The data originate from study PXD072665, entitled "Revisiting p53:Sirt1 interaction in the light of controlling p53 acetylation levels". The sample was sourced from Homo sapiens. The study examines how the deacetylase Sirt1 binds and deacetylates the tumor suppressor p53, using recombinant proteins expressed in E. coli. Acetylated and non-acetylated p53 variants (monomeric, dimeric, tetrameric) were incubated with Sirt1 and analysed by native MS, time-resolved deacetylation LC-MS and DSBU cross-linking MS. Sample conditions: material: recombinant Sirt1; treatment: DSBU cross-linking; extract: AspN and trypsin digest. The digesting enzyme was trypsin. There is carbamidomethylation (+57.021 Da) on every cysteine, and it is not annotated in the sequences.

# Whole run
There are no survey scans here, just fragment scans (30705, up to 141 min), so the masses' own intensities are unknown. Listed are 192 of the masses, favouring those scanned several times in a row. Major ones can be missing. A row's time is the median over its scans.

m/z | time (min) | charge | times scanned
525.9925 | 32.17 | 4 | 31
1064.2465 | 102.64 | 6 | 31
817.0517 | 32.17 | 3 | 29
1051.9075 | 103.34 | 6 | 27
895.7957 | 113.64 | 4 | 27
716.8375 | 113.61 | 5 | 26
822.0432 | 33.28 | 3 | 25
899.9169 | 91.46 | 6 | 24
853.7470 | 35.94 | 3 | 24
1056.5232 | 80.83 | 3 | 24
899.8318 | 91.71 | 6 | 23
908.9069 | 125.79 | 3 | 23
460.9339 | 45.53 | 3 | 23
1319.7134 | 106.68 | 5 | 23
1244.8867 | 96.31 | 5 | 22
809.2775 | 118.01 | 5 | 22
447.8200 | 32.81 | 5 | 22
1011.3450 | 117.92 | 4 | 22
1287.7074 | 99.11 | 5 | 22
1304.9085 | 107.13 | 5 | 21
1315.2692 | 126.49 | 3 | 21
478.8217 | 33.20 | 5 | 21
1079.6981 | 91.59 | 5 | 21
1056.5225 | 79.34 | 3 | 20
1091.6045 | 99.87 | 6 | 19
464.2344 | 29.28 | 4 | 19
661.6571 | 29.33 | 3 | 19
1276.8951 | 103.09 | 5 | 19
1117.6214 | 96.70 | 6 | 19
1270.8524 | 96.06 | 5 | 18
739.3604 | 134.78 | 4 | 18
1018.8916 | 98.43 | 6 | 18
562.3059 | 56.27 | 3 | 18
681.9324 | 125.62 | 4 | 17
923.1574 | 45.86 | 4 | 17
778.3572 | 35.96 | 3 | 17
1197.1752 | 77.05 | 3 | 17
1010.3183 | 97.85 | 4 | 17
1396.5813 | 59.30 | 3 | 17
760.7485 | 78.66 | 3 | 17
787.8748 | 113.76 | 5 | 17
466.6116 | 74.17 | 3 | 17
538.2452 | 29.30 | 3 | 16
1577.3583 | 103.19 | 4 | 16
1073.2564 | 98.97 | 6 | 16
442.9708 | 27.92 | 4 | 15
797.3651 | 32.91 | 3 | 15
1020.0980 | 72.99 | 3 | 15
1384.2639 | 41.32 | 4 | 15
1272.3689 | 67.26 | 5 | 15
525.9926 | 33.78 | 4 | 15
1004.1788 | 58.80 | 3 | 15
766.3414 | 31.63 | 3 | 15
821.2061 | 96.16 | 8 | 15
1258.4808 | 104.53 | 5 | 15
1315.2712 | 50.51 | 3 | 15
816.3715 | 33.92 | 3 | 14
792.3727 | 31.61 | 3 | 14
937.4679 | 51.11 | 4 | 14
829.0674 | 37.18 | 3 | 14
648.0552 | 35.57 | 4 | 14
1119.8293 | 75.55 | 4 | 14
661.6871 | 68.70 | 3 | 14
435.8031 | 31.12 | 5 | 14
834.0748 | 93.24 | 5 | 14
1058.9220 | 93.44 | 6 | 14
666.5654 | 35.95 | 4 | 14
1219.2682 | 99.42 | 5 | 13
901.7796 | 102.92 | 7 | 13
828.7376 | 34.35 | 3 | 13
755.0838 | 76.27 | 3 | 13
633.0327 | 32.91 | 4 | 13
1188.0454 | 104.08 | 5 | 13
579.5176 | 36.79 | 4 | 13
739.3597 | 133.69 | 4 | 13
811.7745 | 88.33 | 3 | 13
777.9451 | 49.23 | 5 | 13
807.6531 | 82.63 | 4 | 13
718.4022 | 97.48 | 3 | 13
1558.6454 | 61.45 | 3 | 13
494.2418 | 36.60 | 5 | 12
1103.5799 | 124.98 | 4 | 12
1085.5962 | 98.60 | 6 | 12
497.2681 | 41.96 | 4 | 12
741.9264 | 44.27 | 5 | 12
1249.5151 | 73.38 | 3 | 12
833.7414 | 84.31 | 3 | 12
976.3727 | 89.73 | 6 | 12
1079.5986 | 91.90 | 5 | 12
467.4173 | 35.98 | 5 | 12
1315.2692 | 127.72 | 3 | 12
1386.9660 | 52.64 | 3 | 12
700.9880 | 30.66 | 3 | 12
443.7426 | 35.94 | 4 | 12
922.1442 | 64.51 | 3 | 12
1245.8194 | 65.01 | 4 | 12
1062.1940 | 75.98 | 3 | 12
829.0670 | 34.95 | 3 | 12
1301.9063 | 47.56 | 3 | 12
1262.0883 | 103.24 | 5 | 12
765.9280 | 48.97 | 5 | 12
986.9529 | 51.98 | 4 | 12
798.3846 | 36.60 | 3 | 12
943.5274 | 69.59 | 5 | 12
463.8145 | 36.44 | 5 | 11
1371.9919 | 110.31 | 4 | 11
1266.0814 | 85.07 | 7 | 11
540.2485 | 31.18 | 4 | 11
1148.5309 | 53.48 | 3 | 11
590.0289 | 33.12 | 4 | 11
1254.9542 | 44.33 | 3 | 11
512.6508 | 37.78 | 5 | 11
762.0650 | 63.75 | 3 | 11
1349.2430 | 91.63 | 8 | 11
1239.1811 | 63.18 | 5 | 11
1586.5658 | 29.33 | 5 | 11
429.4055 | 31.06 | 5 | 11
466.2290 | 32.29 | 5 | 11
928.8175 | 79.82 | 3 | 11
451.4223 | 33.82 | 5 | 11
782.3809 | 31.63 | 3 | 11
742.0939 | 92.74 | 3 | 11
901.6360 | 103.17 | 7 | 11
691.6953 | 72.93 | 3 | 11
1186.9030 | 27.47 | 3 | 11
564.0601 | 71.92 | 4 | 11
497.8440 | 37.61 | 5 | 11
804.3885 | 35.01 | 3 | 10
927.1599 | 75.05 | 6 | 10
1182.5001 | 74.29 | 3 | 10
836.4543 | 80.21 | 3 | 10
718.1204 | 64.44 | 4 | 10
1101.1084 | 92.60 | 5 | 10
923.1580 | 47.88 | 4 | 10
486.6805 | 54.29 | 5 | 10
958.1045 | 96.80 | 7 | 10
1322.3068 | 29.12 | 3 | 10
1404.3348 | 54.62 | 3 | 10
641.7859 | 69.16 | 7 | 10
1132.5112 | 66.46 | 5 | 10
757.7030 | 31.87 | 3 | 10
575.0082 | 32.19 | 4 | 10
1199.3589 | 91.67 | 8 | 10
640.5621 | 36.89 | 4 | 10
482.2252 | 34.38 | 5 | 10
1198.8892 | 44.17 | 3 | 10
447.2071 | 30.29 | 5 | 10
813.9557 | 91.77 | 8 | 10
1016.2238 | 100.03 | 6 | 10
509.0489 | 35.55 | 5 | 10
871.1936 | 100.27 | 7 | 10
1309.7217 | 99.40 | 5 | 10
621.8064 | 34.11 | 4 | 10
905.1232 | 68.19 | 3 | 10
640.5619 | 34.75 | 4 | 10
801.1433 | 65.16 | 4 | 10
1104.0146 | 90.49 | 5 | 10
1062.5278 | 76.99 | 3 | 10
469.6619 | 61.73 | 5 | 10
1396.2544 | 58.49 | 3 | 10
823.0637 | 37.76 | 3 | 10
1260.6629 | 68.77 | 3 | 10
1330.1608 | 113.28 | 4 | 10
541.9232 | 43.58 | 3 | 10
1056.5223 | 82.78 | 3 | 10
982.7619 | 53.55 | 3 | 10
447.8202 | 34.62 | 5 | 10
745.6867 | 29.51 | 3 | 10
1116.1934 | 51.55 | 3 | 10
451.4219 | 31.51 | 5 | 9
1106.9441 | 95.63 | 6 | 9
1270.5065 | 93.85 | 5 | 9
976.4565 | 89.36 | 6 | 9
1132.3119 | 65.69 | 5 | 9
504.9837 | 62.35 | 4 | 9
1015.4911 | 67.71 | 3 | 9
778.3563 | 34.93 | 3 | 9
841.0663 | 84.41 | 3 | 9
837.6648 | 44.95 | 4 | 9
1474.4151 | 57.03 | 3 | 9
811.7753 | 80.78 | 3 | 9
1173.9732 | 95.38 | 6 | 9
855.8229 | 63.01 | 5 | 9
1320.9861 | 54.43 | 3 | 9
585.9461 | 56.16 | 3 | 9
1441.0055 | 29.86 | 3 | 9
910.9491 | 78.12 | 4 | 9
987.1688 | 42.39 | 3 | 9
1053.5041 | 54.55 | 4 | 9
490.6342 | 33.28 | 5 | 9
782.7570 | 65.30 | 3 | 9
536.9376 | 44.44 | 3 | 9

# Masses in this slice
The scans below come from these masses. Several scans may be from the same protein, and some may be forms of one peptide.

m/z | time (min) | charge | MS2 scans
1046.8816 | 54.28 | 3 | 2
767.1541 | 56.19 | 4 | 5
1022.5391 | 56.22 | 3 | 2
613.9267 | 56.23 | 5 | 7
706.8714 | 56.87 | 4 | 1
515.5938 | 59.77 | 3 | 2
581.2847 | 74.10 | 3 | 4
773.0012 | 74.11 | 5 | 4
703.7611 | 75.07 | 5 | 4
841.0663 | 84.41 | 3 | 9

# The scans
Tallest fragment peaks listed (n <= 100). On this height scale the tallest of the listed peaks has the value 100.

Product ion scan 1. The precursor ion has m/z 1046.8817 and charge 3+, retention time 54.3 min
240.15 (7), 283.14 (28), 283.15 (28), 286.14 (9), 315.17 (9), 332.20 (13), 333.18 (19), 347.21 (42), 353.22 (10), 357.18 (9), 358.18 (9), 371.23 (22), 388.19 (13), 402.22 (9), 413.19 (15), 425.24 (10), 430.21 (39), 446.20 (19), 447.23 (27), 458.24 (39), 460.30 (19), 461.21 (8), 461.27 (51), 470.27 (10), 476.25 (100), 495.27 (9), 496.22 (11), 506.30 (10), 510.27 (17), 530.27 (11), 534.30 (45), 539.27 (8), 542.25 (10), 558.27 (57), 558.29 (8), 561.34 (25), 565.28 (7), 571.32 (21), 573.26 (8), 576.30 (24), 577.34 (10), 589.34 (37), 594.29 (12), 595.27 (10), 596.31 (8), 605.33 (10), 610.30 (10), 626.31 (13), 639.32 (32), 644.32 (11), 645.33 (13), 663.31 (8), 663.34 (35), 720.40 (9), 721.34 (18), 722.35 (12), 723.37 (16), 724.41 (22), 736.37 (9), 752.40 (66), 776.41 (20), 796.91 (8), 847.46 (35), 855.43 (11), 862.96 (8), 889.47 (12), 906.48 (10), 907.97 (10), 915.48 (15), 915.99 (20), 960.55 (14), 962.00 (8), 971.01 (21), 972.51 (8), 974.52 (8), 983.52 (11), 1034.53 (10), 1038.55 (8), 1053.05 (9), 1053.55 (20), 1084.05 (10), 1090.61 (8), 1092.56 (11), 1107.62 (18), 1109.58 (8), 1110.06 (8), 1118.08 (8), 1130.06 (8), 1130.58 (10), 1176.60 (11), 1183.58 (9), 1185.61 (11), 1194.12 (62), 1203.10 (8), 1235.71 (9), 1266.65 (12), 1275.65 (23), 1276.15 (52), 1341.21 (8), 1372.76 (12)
Assignments: 283.14 internal PGQ, 315.17 y3-H2O, 332.20 internal FIA, 333.18 y3, 347.21 b3, 353.22 internal KEI-H2O, 371.23 internal KEI, 430.21 internal PGQF, 446.20 internal YPGQ, 458.24 b4-H2O, 461.21 internal GQFQ, 461.27 y4, 476.25 b4, 534.30 internal KEIY, 558.27 internal PGQFQ, 558.29 y5-H2O, 561.34 a5, 571.32 b5-H2O, 573.26 internal CHKF, 576.30 y5, 589.34 b5, 595.27 internal PSLCH, 645.33 y6-H2O, 663.34 y6, 752.40 b6, 776.41 y7, 847.46 y8, 906.48 b8, 915.48 y16++, 915.99 y16++ 13C, 960.55 y9, 971.01 y17-NH3++, 1034.53 b9, 1053.05 y18++, 1053.55 y18++ 13C, 1107.62 y10, 1185.61 y21-NH3++, 1194.12 y21++, 1235.71 y11, 1266.65 y22-H2O++, 1275.65 y22++, 1276.15 y22++ 13C, 1372.76 y12
Suggested sequence: FAKEIYPGQFQPSLCHKFIALSDKEGK [99%]

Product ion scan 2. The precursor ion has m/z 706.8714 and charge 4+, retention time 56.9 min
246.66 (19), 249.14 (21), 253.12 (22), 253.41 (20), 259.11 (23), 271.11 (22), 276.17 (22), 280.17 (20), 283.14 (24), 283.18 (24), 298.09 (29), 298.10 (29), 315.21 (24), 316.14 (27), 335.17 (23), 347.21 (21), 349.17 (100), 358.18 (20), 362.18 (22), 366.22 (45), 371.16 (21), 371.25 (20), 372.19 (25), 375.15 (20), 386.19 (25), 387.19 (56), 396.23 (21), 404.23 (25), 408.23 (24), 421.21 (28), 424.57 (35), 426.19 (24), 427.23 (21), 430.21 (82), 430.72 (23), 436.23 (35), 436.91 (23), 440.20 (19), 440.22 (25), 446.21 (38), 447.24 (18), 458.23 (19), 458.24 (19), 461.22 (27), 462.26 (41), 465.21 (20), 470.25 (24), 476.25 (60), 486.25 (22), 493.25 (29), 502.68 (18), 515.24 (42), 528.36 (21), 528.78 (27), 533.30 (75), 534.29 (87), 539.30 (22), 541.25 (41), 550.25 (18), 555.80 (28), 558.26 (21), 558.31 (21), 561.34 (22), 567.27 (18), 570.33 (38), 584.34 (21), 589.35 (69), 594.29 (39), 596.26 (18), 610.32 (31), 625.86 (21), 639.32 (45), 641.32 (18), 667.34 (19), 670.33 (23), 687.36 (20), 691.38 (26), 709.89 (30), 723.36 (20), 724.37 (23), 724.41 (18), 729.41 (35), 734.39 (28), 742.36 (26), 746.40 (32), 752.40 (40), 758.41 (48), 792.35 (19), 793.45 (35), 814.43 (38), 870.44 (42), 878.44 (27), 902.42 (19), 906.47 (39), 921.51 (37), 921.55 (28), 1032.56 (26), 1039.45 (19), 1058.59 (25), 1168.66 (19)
Against scan 1, this peptide measures about 314.17 Da lighter. The peaks in common include that scan's b3, b4, b5, b6 and b8. Moved by the same mass: that scan's y6 to 349.17 (y3 here), y8 to 533.30 (y5 here), y10 to 793.45 (y7 here), y11 to 921.55 (y8 here), y12 to 1058.59 (y9 here).
Assignments: 347.21 b3, 349.17 y3, 458.24 b4-H2O, 462.26 y4, 476.25 b4, 533.30 y5, 561.34 a5, 589.35 b5, 709.89 y12++, 724.41 a6, 734.39 b6-H2O, 752.40 b6, 758.41 y13++, 793.45 y7, 906.47 b8, 921.55 y8, 1058.59 y9
Suggested sequence: FAKEIYPGQFQPSLCHKFIALSDK [99%]

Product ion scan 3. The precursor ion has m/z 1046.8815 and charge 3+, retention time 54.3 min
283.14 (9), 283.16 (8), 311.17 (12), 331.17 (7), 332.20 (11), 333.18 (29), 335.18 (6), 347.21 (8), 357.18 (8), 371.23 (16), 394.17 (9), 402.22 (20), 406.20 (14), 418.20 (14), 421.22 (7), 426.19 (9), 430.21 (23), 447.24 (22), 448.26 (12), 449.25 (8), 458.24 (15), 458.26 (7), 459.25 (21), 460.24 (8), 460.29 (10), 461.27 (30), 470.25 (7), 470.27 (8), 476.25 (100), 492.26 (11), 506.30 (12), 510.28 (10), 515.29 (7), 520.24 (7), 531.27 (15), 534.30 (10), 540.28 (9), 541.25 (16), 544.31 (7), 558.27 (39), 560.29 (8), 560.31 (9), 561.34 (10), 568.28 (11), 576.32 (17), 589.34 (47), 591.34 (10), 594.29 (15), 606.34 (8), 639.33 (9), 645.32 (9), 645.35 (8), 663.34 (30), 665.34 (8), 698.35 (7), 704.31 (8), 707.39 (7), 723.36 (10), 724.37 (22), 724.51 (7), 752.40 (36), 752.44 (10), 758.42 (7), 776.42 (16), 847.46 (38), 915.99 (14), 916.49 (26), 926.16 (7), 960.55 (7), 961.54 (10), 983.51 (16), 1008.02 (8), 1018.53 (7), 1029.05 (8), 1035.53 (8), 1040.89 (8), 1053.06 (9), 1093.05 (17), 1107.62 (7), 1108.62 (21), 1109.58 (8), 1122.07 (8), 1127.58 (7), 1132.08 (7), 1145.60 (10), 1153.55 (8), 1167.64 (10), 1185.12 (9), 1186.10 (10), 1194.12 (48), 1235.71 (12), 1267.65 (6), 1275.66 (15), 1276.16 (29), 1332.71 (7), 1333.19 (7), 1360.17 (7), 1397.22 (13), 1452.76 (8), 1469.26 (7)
Same precursor as scan 1 and at about the same time. Shared peaks include scan 1's y7, y8, y9, y10, y11, y18++, y21++ and y22++.
Assignments: 283.14 internal PGQ, 331.17 internal SDK, 332.20 internal FIA, 333.18 y3, 347.21 b3, 371.23 internal KEI, 406.20 internal EIY, 426.19 internal CHK, 448.26 a4, 458.24 b4-H2O, 460.29 internal KFIA, 461.27 y4, 476.25 b4, 534.30 internal KEIY, 558.27 internal PGQFQ, 561.34 a5, 589.34 b5, 645.32 y6-H2O, 663.34 y6, 752.40 b6, 758.42 y7-H2O, 776.42 y7, 847.46 y8, 960.55 y9, 1008.02 b17-NH3++, 1040.89 parent-H2O+++, 1053.06 y18++, 1107.62 y10, 1145.60 y20++, 1185.12 y21-H2O++, 1194.12 y21++, 1235.71 y11, 1275.66 y22++, 1276.16 y22++ 13C
Suggested sequence: FAKEIYPGQFQPSLCHKFIALSDKEGK [99%]

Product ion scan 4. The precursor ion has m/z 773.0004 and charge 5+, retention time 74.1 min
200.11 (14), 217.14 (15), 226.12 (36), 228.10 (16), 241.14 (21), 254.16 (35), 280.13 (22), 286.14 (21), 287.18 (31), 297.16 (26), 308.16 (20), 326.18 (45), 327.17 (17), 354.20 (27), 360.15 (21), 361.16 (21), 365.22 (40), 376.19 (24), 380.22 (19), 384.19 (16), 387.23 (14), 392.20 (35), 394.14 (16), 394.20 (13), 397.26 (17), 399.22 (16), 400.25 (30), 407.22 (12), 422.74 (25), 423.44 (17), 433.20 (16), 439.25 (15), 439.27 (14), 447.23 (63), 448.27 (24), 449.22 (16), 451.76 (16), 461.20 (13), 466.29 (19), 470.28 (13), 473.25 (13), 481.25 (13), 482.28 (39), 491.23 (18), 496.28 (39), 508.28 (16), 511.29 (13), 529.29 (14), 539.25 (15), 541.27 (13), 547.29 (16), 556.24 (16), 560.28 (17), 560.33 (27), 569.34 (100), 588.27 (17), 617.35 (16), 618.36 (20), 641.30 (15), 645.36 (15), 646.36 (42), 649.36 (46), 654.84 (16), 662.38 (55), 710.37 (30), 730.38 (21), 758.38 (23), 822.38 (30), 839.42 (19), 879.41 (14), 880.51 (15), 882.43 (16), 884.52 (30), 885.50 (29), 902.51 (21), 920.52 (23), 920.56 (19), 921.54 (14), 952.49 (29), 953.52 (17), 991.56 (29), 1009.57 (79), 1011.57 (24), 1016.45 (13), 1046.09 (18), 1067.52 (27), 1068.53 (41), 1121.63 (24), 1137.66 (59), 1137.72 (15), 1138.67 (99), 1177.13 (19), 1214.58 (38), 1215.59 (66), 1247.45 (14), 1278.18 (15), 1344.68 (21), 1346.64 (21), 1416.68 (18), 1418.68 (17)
Assignments: 365.22 y3, 399.22 b4, 569.34 y9++, 730.38 a7, 758.38 b7, 884.52 y7, 1137.66 y9
Suggested sequence: LAVDFPDLPDPQAMFDIEYFRKDPRPFFKFAK [60%]

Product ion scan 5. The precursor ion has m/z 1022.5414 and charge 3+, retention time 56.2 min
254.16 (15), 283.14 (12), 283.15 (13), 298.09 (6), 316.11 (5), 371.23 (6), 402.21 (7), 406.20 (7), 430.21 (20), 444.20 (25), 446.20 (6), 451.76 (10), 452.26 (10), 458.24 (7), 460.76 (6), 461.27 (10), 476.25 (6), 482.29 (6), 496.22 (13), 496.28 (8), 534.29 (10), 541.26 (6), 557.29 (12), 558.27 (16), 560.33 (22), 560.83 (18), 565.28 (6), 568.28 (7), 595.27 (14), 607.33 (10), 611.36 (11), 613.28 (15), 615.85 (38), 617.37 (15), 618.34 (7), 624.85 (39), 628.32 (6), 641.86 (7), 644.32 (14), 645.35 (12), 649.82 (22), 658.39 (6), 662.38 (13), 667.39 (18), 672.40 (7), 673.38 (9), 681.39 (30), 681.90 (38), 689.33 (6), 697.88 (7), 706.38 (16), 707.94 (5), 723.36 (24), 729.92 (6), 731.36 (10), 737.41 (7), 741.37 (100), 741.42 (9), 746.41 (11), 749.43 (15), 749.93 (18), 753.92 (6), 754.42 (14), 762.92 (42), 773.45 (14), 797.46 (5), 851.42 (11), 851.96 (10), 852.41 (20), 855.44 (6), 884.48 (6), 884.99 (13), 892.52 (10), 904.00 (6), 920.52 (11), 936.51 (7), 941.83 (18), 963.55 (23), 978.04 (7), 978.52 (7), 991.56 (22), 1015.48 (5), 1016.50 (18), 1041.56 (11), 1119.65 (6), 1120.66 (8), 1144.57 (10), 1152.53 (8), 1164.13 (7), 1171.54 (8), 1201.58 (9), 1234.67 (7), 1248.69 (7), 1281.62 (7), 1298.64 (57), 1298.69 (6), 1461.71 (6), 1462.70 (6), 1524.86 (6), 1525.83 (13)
Assignments: 283.14 internal PGQ, 371.23 internal KEI, 406.20 internal EIY, 430.21 internal PGQF, 444.20 y3, 476.25 internal FAKE, 534.29 internal KEIY, 557.29 y4, 558.27 internal PGQFQ, 595.27 internal PSLCH, 644.32 y5, 645.35 internal PRPFF, 649.82 y11++, 673.38 b11-NH3++, 681.90 b11++, 723.36 y6-H2O, 731.36 y12++, 737.41 b12-H2O++, 741.37 y6, 741.42 b6, 746.41 b12++, 773.45 internal PRPFFK, 851.42 y7-H2O, 852.41 y14++, 884.48 b14++, 1016.50 y8, 1144.57 y9, 1201.58 y10, 1234.67 b10, 1281.62 y11-NH3, 1298.64 y11, 1461.71 y12, 1462.70 y12 13C
Suggested sequence: KDPRPFFKFAKEIYPGQFQPSLCHK [99%]

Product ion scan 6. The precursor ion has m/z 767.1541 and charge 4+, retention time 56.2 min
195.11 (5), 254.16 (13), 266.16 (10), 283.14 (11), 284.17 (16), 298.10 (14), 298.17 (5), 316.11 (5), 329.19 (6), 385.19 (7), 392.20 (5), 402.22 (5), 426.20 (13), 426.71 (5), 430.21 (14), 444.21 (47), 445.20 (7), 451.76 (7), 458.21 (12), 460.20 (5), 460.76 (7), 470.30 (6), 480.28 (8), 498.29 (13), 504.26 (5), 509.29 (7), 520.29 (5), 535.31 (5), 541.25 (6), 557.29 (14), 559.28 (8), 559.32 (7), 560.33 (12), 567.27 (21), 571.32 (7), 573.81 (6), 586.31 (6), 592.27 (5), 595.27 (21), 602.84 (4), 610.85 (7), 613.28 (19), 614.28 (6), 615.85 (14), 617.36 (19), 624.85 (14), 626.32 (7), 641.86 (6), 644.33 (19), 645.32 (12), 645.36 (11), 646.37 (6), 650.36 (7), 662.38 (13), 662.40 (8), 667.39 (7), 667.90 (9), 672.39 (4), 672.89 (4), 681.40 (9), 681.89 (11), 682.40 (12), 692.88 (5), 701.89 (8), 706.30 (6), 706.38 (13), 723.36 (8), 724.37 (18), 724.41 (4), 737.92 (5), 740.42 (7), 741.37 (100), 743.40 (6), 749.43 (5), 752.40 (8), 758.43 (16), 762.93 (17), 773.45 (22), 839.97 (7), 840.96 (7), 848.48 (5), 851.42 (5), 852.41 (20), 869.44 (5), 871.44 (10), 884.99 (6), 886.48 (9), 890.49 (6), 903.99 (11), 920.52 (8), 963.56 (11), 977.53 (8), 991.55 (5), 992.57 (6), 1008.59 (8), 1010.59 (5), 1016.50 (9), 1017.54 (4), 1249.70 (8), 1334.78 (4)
The same neutral mass as scan 5, in a different charge state and at about the same time. Recurring here: that scan's b11++, y3, y4, y5, y6, y8 and y14++.
Assignments: 266.16 y2-H2O, 283.14 internal PGQ, 284.17 y2, 298.17 internal PSL, 392.20 internal PFF, 426.71 y7-NH3++, 430.21 internal PGQF, 444.21 y3, 458.21 internal PSLC, 498.29 internal PRPF, 520.29 internal PFFK, 557.29 y4, 573.81 b9-NH3++, 595.27 internal PSLCH, 626.32 y5-H2O, 644.33 y5, 645.36 internal PRPFF, 672.89 b11-H2O++, 681.89 b11++, 682.40 b11++ 13C, 706.38 y23++++, 723.36 y6-H2O, 724.37 b6-NH3, 741.37 y6, 773.45 internal PRPFFK, 851.42 y7-H2O, 852.41 y14++, 869.44 y7, 871.44 b7-NH3, 1016.50 y8
Suggested sequence: KDPRPFFKFAKEIYPGQFQPSLCHK [90%]

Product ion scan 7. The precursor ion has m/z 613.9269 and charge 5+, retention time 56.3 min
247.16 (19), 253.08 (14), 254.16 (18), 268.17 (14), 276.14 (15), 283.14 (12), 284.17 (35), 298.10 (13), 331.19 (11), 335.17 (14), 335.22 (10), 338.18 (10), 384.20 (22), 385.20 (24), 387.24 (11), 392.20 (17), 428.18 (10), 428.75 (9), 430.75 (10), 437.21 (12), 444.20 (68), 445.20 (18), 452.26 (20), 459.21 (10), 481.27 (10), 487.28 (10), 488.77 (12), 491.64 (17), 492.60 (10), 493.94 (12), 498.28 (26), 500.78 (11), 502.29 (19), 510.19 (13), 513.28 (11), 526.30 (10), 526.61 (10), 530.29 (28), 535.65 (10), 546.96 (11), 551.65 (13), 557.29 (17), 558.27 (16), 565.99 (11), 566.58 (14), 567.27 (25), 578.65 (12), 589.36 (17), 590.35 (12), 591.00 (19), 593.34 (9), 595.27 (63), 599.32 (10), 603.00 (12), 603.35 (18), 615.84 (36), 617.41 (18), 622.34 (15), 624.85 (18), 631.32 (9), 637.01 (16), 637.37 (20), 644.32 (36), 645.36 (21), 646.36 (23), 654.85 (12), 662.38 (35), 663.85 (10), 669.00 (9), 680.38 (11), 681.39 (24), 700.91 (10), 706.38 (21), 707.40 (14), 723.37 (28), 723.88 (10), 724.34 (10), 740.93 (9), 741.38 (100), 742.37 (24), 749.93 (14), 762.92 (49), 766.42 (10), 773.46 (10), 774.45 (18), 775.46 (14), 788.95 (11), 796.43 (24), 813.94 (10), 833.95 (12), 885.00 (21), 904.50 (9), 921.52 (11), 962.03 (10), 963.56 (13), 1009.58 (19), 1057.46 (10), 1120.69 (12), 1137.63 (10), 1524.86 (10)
The same neutral mass as scan 5, in a different charge state and at about the same time. The peaks in common include that scan's y3, y4, y5 and y6.
Assignments: 284.17 y2, 444.20 y3, 535.65 b13+++, 557.29 y4, 622.34 b15+++, 644.32 y5, 723.37 y6-H2O, 724.34 y6-NH3, 741.38 y6
Suggested sequence: KDPRPFFKFAKEIYPGQFQPSLCHK [90%]

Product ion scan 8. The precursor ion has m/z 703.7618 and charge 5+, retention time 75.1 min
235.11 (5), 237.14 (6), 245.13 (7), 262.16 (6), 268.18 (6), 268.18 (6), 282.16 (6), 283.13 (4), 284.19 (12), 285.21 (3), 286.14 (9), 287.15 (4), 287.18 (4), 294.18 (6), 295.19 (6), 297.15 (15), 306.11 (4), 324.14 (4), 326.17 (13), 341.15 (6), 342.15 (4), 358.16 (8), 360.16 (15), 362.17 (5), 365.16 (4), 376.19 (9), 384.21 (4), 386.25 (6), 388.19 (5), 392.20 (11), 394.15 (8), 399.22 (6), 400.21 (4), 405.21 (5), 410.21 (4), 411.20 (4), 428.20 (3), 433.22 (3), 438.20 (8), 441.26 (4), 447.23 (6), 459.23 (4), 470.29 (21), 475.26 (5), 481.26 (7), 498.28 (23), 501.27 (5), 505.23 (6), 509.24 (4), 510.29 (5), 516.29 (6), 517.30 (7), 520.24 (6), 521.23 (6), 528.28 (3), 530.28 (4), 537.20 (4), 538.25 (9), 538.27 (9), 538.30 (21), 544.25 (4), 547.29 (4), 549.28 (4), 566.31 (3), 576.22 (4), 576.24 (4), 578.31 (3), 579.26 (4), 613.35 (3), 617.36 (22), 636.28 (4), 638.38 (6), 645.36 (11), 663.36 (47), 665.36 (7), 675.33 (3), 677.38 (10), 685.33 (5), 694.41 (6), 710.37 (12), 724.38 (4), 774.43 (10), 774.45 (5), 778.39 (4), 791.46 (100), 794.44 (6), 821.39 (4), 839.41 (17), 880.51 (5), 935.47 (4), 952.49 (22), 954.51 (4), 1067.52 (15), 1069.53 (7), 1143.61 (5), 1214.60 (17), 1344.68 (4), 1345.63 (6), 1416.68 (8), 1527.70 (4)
Assignments: 284.19 b3, 286.14 internal AVD, 294.18 y2, 297.15 internal PQA, 326.17 internal PDL, 341.15 internal DPQ, 358.16 internal DIE, 360.16 internal DFP, 362.17 internal VDF, 376.19 internal FDI, 392.20 internal PFF, 394.15 internal MFD, 399.22 b4, 428.20 internal PQAM, 438.20 internal PDPQ, 459.23 internal VDFP, 498.28 internal PRPF, 505.23 internal FDIE, 509.24 internal PDPQA, 521.23 internal DIEY, 528.28 b5-H2O, 538.25 internal PDLPD, 538.30 y4, 645.36 internal PRPFF, 677.38 y5-NH3, 694.41 y5, 774.43 y6-NH3, 791.46 y6
Suggested sequence: LAVDFPDLPDPQAMFDIEYFRKDPRPFFK [60%]

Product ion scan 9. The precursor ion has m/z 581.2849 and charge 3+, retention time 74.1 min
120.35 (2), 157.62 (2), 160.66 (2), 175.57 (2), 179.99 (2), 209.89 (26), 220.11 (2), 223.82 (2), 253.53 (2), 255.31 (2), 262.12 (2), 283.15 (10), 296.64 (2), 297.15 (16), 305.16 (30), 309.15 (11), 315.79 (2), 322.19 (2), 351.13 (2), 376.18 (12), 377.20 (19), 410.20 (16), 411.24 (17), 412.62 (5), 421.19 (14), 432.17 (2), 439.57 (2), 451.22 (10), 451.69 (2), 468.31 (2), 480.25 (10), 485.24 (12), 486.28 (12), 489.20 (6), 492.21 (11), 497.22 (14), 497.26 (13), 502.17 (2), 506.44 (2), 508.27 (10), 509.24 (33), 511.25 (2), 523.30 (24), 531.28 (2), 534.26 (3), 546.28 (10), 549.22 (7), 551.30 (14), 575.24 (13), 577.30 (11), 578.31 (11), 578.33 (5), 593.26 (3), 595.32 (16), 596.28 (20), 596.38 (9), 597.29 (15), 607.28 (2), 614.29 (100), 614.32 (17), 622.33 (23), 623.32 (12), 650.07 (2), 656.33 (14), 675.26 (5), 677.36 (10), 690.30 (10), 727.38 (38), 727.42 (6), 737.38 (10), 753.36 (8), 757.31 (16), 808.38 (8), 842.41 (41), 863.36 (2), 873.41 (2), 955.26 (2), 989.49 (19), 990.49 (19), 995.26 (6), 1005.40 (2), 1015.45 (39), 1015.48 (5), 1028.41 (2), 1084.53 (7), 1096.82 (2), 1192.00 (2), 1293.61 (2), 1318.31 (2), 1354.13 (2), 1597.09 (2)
Assignments: 305.16 y2-NH3, 322.19 y2, 485.24 y3, 509.24 internal PDPQA, 534.26 b5-NH3, 596.28 y9++, 614.29 y4, 622.33 b6, 690.30 internal PQAMFD, 727.38 y5, 753.36 b7, 842.41 y6, 989.49 y7, 990.49 y7 13C, 1015.45 b9
Suggested sequence: LPDPQAMFDIEYFR [99%]

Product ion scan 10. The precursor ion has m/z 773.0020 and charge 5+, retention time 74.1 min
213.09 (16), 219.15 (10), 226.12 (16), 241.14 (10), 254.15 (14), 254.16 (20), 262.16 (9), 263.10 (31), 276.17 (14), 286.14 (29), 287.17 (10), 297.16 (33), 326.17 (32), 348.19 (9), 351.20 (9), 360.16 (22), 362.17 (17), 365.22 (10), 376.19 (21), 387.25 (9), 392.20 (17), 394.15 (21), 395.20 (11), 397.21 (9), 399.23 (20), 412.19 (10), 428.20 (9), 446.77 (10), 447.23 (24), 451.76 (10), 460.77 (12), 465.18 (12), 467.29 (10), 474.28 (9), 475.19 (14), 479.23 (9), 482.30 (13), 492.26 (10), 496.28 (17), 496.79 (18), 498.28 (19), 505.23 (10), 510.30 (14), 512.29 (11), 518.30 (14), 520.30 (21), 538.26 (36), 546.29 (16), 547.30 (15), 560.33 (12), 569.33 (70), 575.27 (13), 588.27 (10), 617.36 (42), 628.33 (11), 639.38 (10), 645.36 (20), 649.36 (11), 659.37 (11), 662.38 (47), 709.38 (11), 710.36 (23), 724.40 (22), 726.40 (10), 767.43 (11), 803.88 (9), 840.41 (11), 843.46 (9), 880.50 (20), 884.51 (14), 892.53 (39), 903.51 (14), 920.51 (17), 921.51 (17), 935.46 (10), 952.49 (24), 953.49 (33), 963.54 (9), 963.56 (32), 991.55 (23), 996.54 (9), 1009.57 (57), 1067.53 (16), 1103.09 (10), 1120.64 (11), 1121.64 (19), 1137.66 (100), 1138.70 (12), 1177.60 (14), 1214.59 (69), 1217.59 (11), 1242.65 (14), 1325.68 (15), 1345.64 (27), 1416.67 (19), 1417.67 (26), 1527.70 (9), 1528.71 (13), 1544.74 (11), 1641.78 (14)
Assignments: 348.19 y3-NH3, 365.22 y3, 399.23 b4, 512.29 y8-NH3++, 546.29 b5, 569.33 y9++, 659.37 y15+++, 884.51 y7, 1120.64 y9-NH3, 1137.66 y9
Suggested sequence: LAVDFPDLPDPQAMFDIEYFRKDPRPFFKFAK [60%]

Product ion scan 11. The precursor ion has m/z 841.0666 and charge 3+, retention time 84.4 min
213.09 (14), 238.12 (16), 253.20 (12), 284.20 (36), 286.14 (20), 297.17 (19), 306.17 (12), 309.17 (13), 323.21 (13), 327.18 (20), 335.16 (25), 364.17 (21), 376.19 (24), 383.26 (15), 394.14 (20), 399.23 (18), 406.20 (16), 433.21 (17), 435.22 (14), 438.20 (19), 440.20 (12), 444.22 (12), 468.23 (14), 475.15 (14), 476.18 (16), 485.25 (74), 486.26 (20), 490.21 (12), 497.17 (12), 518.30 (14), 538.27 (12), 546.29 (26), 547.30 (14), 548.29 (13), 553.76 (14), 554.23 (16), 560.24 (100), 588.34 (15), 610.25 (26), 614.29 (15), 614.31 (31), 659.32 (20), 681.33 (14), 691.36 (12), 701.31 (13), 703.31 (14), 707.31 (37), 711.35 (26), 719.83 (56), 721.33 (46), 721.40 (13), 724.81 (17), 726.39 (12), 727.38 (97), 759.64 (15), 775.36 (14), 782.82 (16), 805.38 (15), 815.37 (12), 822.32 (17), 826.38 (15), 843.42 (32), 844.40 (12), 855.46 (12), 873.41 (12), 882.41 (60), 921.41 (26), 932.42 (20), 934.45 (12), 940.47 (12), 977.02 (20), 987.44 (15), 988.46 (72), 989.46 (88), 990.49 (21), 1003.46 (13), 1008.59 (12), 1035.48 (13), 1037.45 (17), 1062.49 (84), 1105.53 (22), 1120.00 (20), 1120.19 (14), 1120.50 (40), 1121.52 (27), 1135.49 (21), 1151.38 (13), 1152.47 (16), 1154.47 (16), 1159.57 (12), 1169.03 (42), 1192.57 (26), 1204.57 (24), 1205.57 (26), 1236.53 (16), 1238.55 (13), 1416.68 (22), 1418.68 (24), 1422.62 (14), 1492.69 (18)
Compared with scan 9, the neutral mass is about 779.35 Da heavier. Shared peaks include that scan's y3, y4 and y5.
Assignments: 284.20 b3, 286.14 internal AVD, 376.19 internal FDI, 394.14 internal MFD, 399.23 b4, 406.20 internal IEY, 433.21 internal AVDF, 468.23 y3-NH3, 485.25 y3, 497.17 internal DFPD(+21.98), 518.30 a5, 546.29 b5, 560.24 internal PD(+21.98)LPD, 614.29 y4, 727.38 y5, 988.46 y16++, 989.46 y7, 990.49 b9, 1105.53 b10, 1120.50 y8, 1169.03 y19++, 1204.57 y20++, 1416.68 y11
Suggested sequence: LAVDFPDLPDPQAMFDIEYFR plus a sodium ion in place of a proton (+21.982 Da), site not determined [90%]

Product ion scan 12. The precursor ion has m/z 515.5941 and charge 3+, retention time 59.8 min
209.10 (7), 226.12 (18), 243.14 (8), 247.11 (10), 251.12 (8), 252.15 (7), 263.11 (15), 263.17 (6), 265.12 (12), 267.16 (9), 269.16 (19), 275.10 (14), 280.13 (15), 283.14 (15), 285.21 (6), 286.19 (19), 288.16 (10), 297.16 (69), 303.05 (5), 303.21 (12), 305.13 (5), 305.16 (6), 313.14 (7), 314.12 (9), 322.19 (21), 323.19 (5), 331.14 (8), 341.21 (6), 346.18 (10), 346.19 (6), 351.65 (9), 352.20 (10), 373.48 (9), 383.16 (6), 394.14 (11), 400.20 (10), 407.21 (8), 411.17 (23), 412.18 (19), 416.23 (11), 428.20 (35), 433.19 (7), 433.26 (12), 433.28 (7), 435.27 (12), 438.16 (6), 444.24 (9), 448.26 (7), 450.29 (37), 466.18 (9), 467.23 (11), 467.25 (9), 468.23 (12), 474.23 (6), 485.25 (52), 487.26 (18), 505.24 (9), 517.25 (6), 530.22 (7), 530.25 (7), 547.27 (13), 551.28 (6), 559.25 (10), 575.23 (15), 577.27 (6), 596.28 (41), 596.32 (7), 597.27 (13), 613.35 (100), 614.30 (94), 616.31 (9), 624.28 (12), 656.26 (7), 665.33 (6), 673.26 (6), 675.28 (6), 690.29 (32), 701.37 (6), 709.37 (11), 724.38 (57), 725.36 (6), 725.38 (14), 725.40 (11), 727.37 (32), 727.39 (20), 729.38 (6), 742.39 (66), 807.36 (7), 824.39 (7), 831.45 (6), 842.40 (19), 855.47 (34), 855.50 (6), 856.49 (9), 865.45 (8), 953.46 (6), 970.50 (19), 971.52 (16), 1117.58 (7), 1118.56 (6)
Assignments: 226.12 b2, 269.16 a3, 280.13 b3-NH3, 286.19 y2-NH3, 297.16 b3, 303.21 y2, 331.14 internal QAM, 394.14 internal MFD, 400.20 a4, 411.17 b4-NH3, 428.20 b4, 433.26 y3-NH3, 450.29 y3, 467.25 internal YFR, 596.28 internal EYFR, 596.32 y4-NH3, 613.35 y4, 673.26 b6-NH3, 690.29 b6, 724.38 y5-H2O, 742.39 y5, 855.47 y6, 970.50 y7, 1117.58 y8
Suggested sequence: PQAMFDIEYFRK [99%]

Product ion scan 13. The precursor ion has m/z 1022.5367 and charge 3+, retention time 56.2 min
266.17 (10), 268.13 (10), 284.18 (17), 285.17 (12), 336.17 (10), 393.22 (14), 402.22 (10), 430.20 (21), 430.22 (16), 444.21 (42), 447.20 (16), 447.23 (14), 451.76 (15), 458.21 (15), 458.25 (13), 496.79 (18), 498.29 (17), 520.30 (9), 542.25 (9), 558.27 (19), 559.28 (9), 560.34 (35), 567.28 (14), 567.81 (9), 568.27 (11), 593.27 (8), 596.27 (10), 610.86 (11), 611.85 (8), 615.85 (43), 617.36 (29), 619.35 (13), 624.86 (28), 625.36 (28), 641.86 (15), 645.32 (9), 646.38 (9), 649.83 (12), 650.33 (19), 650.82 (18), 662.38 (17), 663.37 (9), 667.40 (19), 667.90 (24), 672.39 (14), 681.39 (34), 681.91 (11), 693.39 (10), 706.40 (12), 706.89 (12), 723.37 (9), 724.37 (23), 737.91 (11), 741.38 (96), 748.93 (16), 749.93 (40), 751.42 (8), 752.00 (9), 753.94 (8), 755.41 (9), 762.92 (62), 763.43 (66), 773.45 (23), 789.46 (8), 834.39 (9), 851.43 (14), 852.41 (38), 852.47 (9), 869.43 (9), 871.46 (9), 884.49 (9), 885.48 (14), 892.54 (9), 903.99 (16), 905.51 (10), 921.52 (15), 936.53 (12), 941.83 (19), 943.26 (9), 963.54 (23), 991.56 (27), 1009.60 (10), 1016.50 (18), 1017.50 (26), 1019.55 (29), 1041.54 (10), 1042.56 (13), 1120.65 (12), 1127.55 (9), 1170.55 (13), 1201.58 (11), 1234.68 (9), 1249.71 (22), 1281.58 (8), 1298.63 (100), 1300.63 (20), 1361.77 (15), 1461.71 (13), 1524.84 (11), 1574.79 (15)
Same neutral mass as scan 6, at another charge and at about the same time. Recurring here: that scan's y2, y3, y6, y7, y8 and y14++.
Assignments: 284.18 y2, 444.21 y3, 458.21 internal PSLC, 498.29 internal PRPF, 520.30 internal PFFK, 558.27 internal PGQFQ, 649.83 y11++, 723.37 y6-H2O, 724.37 b6-NH3, 737.91 b12-NH3++, 741.38 y6, 773.45 internal PRPFFK, 851.43 y7-H2O, 852.41 y14++, 869.43 y7, 871.46 b7-NH3, 884.49 b14++, 1016.50 y8, 1127.55 y9-NH3, 1201.58 y10, 1234.68 b10, 1298.63 y11, 1461.71 y12, 1574.79 y13
Suggested sequence: KDPRPFFKFAKEIYPGQFQPSLCHK [90%]

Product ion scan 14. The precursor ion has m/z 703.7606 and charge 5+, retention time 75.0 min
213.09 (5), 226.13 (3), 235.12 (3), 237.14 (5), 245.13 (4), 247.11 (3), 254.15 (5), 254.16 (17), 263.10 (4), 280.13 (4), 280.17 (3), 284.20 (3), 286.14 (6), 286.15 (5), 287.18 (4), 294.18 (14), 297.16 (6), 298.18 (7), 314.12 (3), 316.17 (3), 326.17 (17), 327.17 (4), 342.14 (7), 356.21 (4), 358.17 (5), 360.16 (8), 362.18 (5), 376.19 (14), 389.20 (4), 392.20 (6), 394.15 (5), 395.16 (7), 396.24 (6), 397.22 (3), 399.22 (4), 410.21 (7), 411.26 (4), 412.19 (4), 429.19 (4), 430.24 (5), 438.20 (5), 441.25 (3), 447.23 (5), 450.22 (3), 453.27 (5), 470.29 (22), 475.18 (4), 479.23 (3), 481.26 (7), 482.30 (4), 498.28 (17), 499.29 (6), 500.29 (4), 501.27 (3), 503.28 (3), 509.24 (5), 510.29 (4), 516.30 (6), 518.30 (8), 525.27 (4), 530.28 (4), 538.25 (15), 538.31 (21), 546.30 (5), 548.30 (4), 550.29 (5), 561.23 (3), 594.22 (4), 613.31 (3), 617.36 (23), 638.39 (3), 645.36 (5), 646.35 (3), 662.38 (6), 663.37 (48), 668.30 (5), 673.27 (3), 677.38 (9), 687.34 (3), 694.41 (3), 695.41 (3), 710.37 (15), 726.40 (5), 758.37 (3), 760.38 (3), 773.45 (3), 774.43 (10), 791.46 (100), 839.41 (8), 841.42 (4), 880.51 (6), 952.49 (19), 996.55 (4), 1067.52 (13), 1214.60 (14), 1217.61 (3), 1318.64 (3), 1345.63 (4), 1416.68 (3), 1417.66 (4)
Against scan 11, the neutral mass is about 993.59 Da heavier. Recurring here: scan 11's b3, b4 and b5.
Assignments: 284.20 b3, 294.18 y2, 297.16 internal PQA, 326.17 internal PDL, 360.16 internal DFP, 362.18 internal VDF, 376.19 internal FDI, 394.15 internal MFD, 396.24 y6++, 399.22 b4, 412.19 internal DPQA, 438.20 internal PDPQ, 441.25 y3, 498.28 internal PRPF, 509.24 internal PDPQA, 518.30 a5, 538.25 internal PDLPD, 538.31 y4, 546.30 b5, 548.30 internal RPFF, 645.36 internal PRPFF, 677.38 y5-NH3, 694.41 y5, 758.37 b7, 774.43 y6-NH3, 791.46 y6
Suggested sequence: LAVDFPDLPDPQAMFDIEYFRKDPRPFFK [90%]

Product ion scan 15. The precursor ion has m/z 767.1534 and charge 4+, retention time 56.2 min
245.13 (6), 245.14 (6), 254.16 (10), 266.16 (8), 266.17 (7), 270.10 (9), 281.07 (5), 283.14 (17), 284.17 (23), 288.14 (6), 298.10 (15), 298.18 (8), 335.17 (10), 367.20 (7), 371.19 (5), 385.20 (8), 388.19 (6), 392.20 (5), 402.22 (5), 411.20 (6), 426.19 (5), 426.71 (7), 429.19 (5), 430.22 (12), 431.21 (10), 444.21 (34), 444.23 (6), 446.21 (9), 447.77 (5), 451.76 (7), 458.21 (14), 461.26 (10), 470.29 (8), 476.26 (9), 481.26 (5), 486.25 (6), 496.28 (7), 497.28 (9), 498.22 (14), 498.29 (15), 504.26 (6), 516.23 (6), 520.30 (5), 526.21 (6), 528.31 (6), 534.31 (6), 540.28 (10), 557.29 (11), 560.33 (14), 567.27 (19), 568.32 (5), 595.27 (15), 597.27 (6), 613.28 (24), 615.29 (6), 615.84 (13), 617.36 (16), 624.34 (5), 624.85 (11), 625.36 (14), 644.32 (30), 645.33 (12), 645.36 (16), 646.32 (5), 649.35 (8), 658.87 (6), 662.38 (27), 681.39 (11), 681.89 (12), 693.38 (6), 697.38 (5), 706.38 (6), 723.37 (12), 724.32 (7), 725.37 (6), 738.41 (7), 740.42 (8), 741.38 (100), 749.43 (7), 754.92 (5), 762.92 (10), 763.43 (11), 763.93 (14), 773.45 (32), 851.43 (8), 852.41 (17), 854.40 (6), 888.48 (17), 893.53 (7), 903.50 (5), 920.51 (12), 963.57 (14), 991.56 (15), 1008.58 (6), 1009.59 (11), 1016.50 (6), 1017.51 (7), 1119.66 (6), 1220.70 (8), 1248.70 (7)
The same precursor as scan 6 and at about the same time. The peaks in common include that scan's y2, y3, y4, y5, y6, y8, y14++ and y23++++.
Assignments: 266.16 y2-H2O, 283.14 internal PGQ, 284.17 y2, 298.18 internal PSL, 371.19 y6++, 392.20 internal PFF, 426.19 y3-H2O, 426.71 y7-NH3++, 444.21 y3, 446.21 internal YPGQ, 458.21 internal PSLC, 497.28 b4, 498.22 internal SLCH, 498.29 internal PRPF, 557.29 y4, 595.27 internal PSLCH, 644.32 y5, 645.36 internal PRPFF, 681.89 b11++, 706.38 y23++++, 723.37 y6-H2O, 738.41 internal PFFKFA, 741.38 y6, 773.45 internal PRPFFK, 851.43 y7-H2O, 852.41 y14++, 888.48 b7, 1016.50 y8, 1017.51 y8 13C
Suggested sequence: KDPRPFFKFAKEIYPGQFQPSLCHK [90%]

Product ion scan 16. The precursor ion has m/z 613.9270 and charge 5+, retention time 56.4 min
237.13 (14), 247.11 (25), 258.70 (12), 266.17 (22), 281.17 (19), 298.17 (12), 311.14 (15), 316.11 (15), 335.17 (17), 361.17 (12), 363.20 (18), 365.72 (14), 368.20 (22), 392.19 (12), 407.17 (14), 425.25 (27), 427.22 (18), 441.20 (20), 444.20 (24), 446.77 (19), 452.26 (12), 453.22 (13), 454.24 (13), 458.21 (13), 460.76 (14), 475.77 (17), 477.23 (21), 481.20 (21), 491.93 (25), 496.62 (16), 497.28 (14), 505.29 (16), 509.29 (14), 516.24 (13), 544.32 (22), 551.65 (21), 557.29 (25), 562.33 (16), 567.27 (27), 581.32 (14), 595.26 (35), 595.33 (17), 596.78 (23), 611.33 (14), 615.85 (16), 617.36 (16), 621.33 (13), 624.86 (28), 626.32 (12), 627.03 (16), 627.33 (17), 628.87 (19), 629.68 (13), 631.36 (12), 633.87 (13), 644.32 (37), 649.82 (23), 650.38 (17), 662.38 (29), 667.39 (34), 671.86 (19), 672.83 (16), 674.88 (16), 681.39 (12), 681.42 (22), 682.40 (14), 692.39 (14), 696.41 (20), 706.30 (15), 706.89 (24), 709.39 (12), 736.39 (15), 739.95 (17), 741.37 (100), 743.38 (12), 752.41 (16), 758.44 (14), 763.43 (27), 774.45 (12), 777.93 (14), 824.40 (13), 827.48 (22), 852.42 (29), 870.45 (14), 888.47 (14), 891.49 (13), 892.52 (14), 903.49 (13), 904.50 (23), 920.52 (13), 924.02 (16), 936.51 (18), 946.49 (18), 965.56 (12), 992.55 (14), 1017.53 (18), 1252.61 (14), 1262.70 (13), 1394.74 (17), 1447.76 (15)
The same precursor as scan 7 and at about the same time. The peaks in common include scan 7's y3, y4, y5 and y6.
Assignments: 444.20 y3, 497.28 b4, 557.29 y4, 626.32 y5-H2O, 644.32 y5, 649.82 y11++, 741.37 y6, 852.42 y14++, 870.45 b7-H2O, 888.47 b7, 924.02 b15-H2O++
Suggested sequence: KDPRPFFKFAKEIYPGQFQPSLCHK [90%]

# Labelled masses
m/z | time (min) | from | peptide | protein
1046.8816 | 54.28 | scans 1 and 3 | FAKEIYPGQFQPSLCHKFIALSDKEGK | SIRT1
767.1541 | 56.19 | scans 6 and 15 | KDPRPFFKFAKEIYPGQFQPSLCHK | SIRT1
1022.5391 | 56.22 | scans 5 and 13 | KDPRPFFKFAKEIYPGQFQPSLCHK | SIRT1
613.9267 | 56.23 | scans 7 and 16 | KDPRPFFKFAKEIYPGQFQPSLCHK | SIRT1
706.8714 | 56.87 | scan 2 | FAKEIYPGQFQPSLCHKFIALSDK | SIRT1
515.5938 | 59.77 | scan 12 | PQAMFDIEYFRK | SIRT1
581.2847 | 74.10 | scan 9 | LPDPQAMFDIEYFR | SIRT1
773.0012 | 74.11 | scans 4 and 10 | LAVDFPDLPDPQAMFDIEYFRKDPRPFFKFAK (uncertain) | SIRT1, if the peptide is right
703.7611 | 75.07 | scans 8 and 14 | LAVDFPDLPDPQAMFDIEYFRKDPRPFFK | SIRT1
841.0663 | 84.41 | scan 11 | LAVDFPDLPDPQAMFDIEYFR and a sodium ion in place of a proton (+21.982 Da), position not fixed by the fragments | SIRT1

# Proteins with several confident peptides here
- Scans 1, 2, 3, 5, 6, 7, 9, 11, 12, 13, 14, 15 and 16: 7 peptides of NAD-dependent protein deacetylase sirtuin-1 (SIRT1, Q96EB6). These scans cover residues 283-338 of its 747 residues. Scans 4, 8 and 10 may belong here too.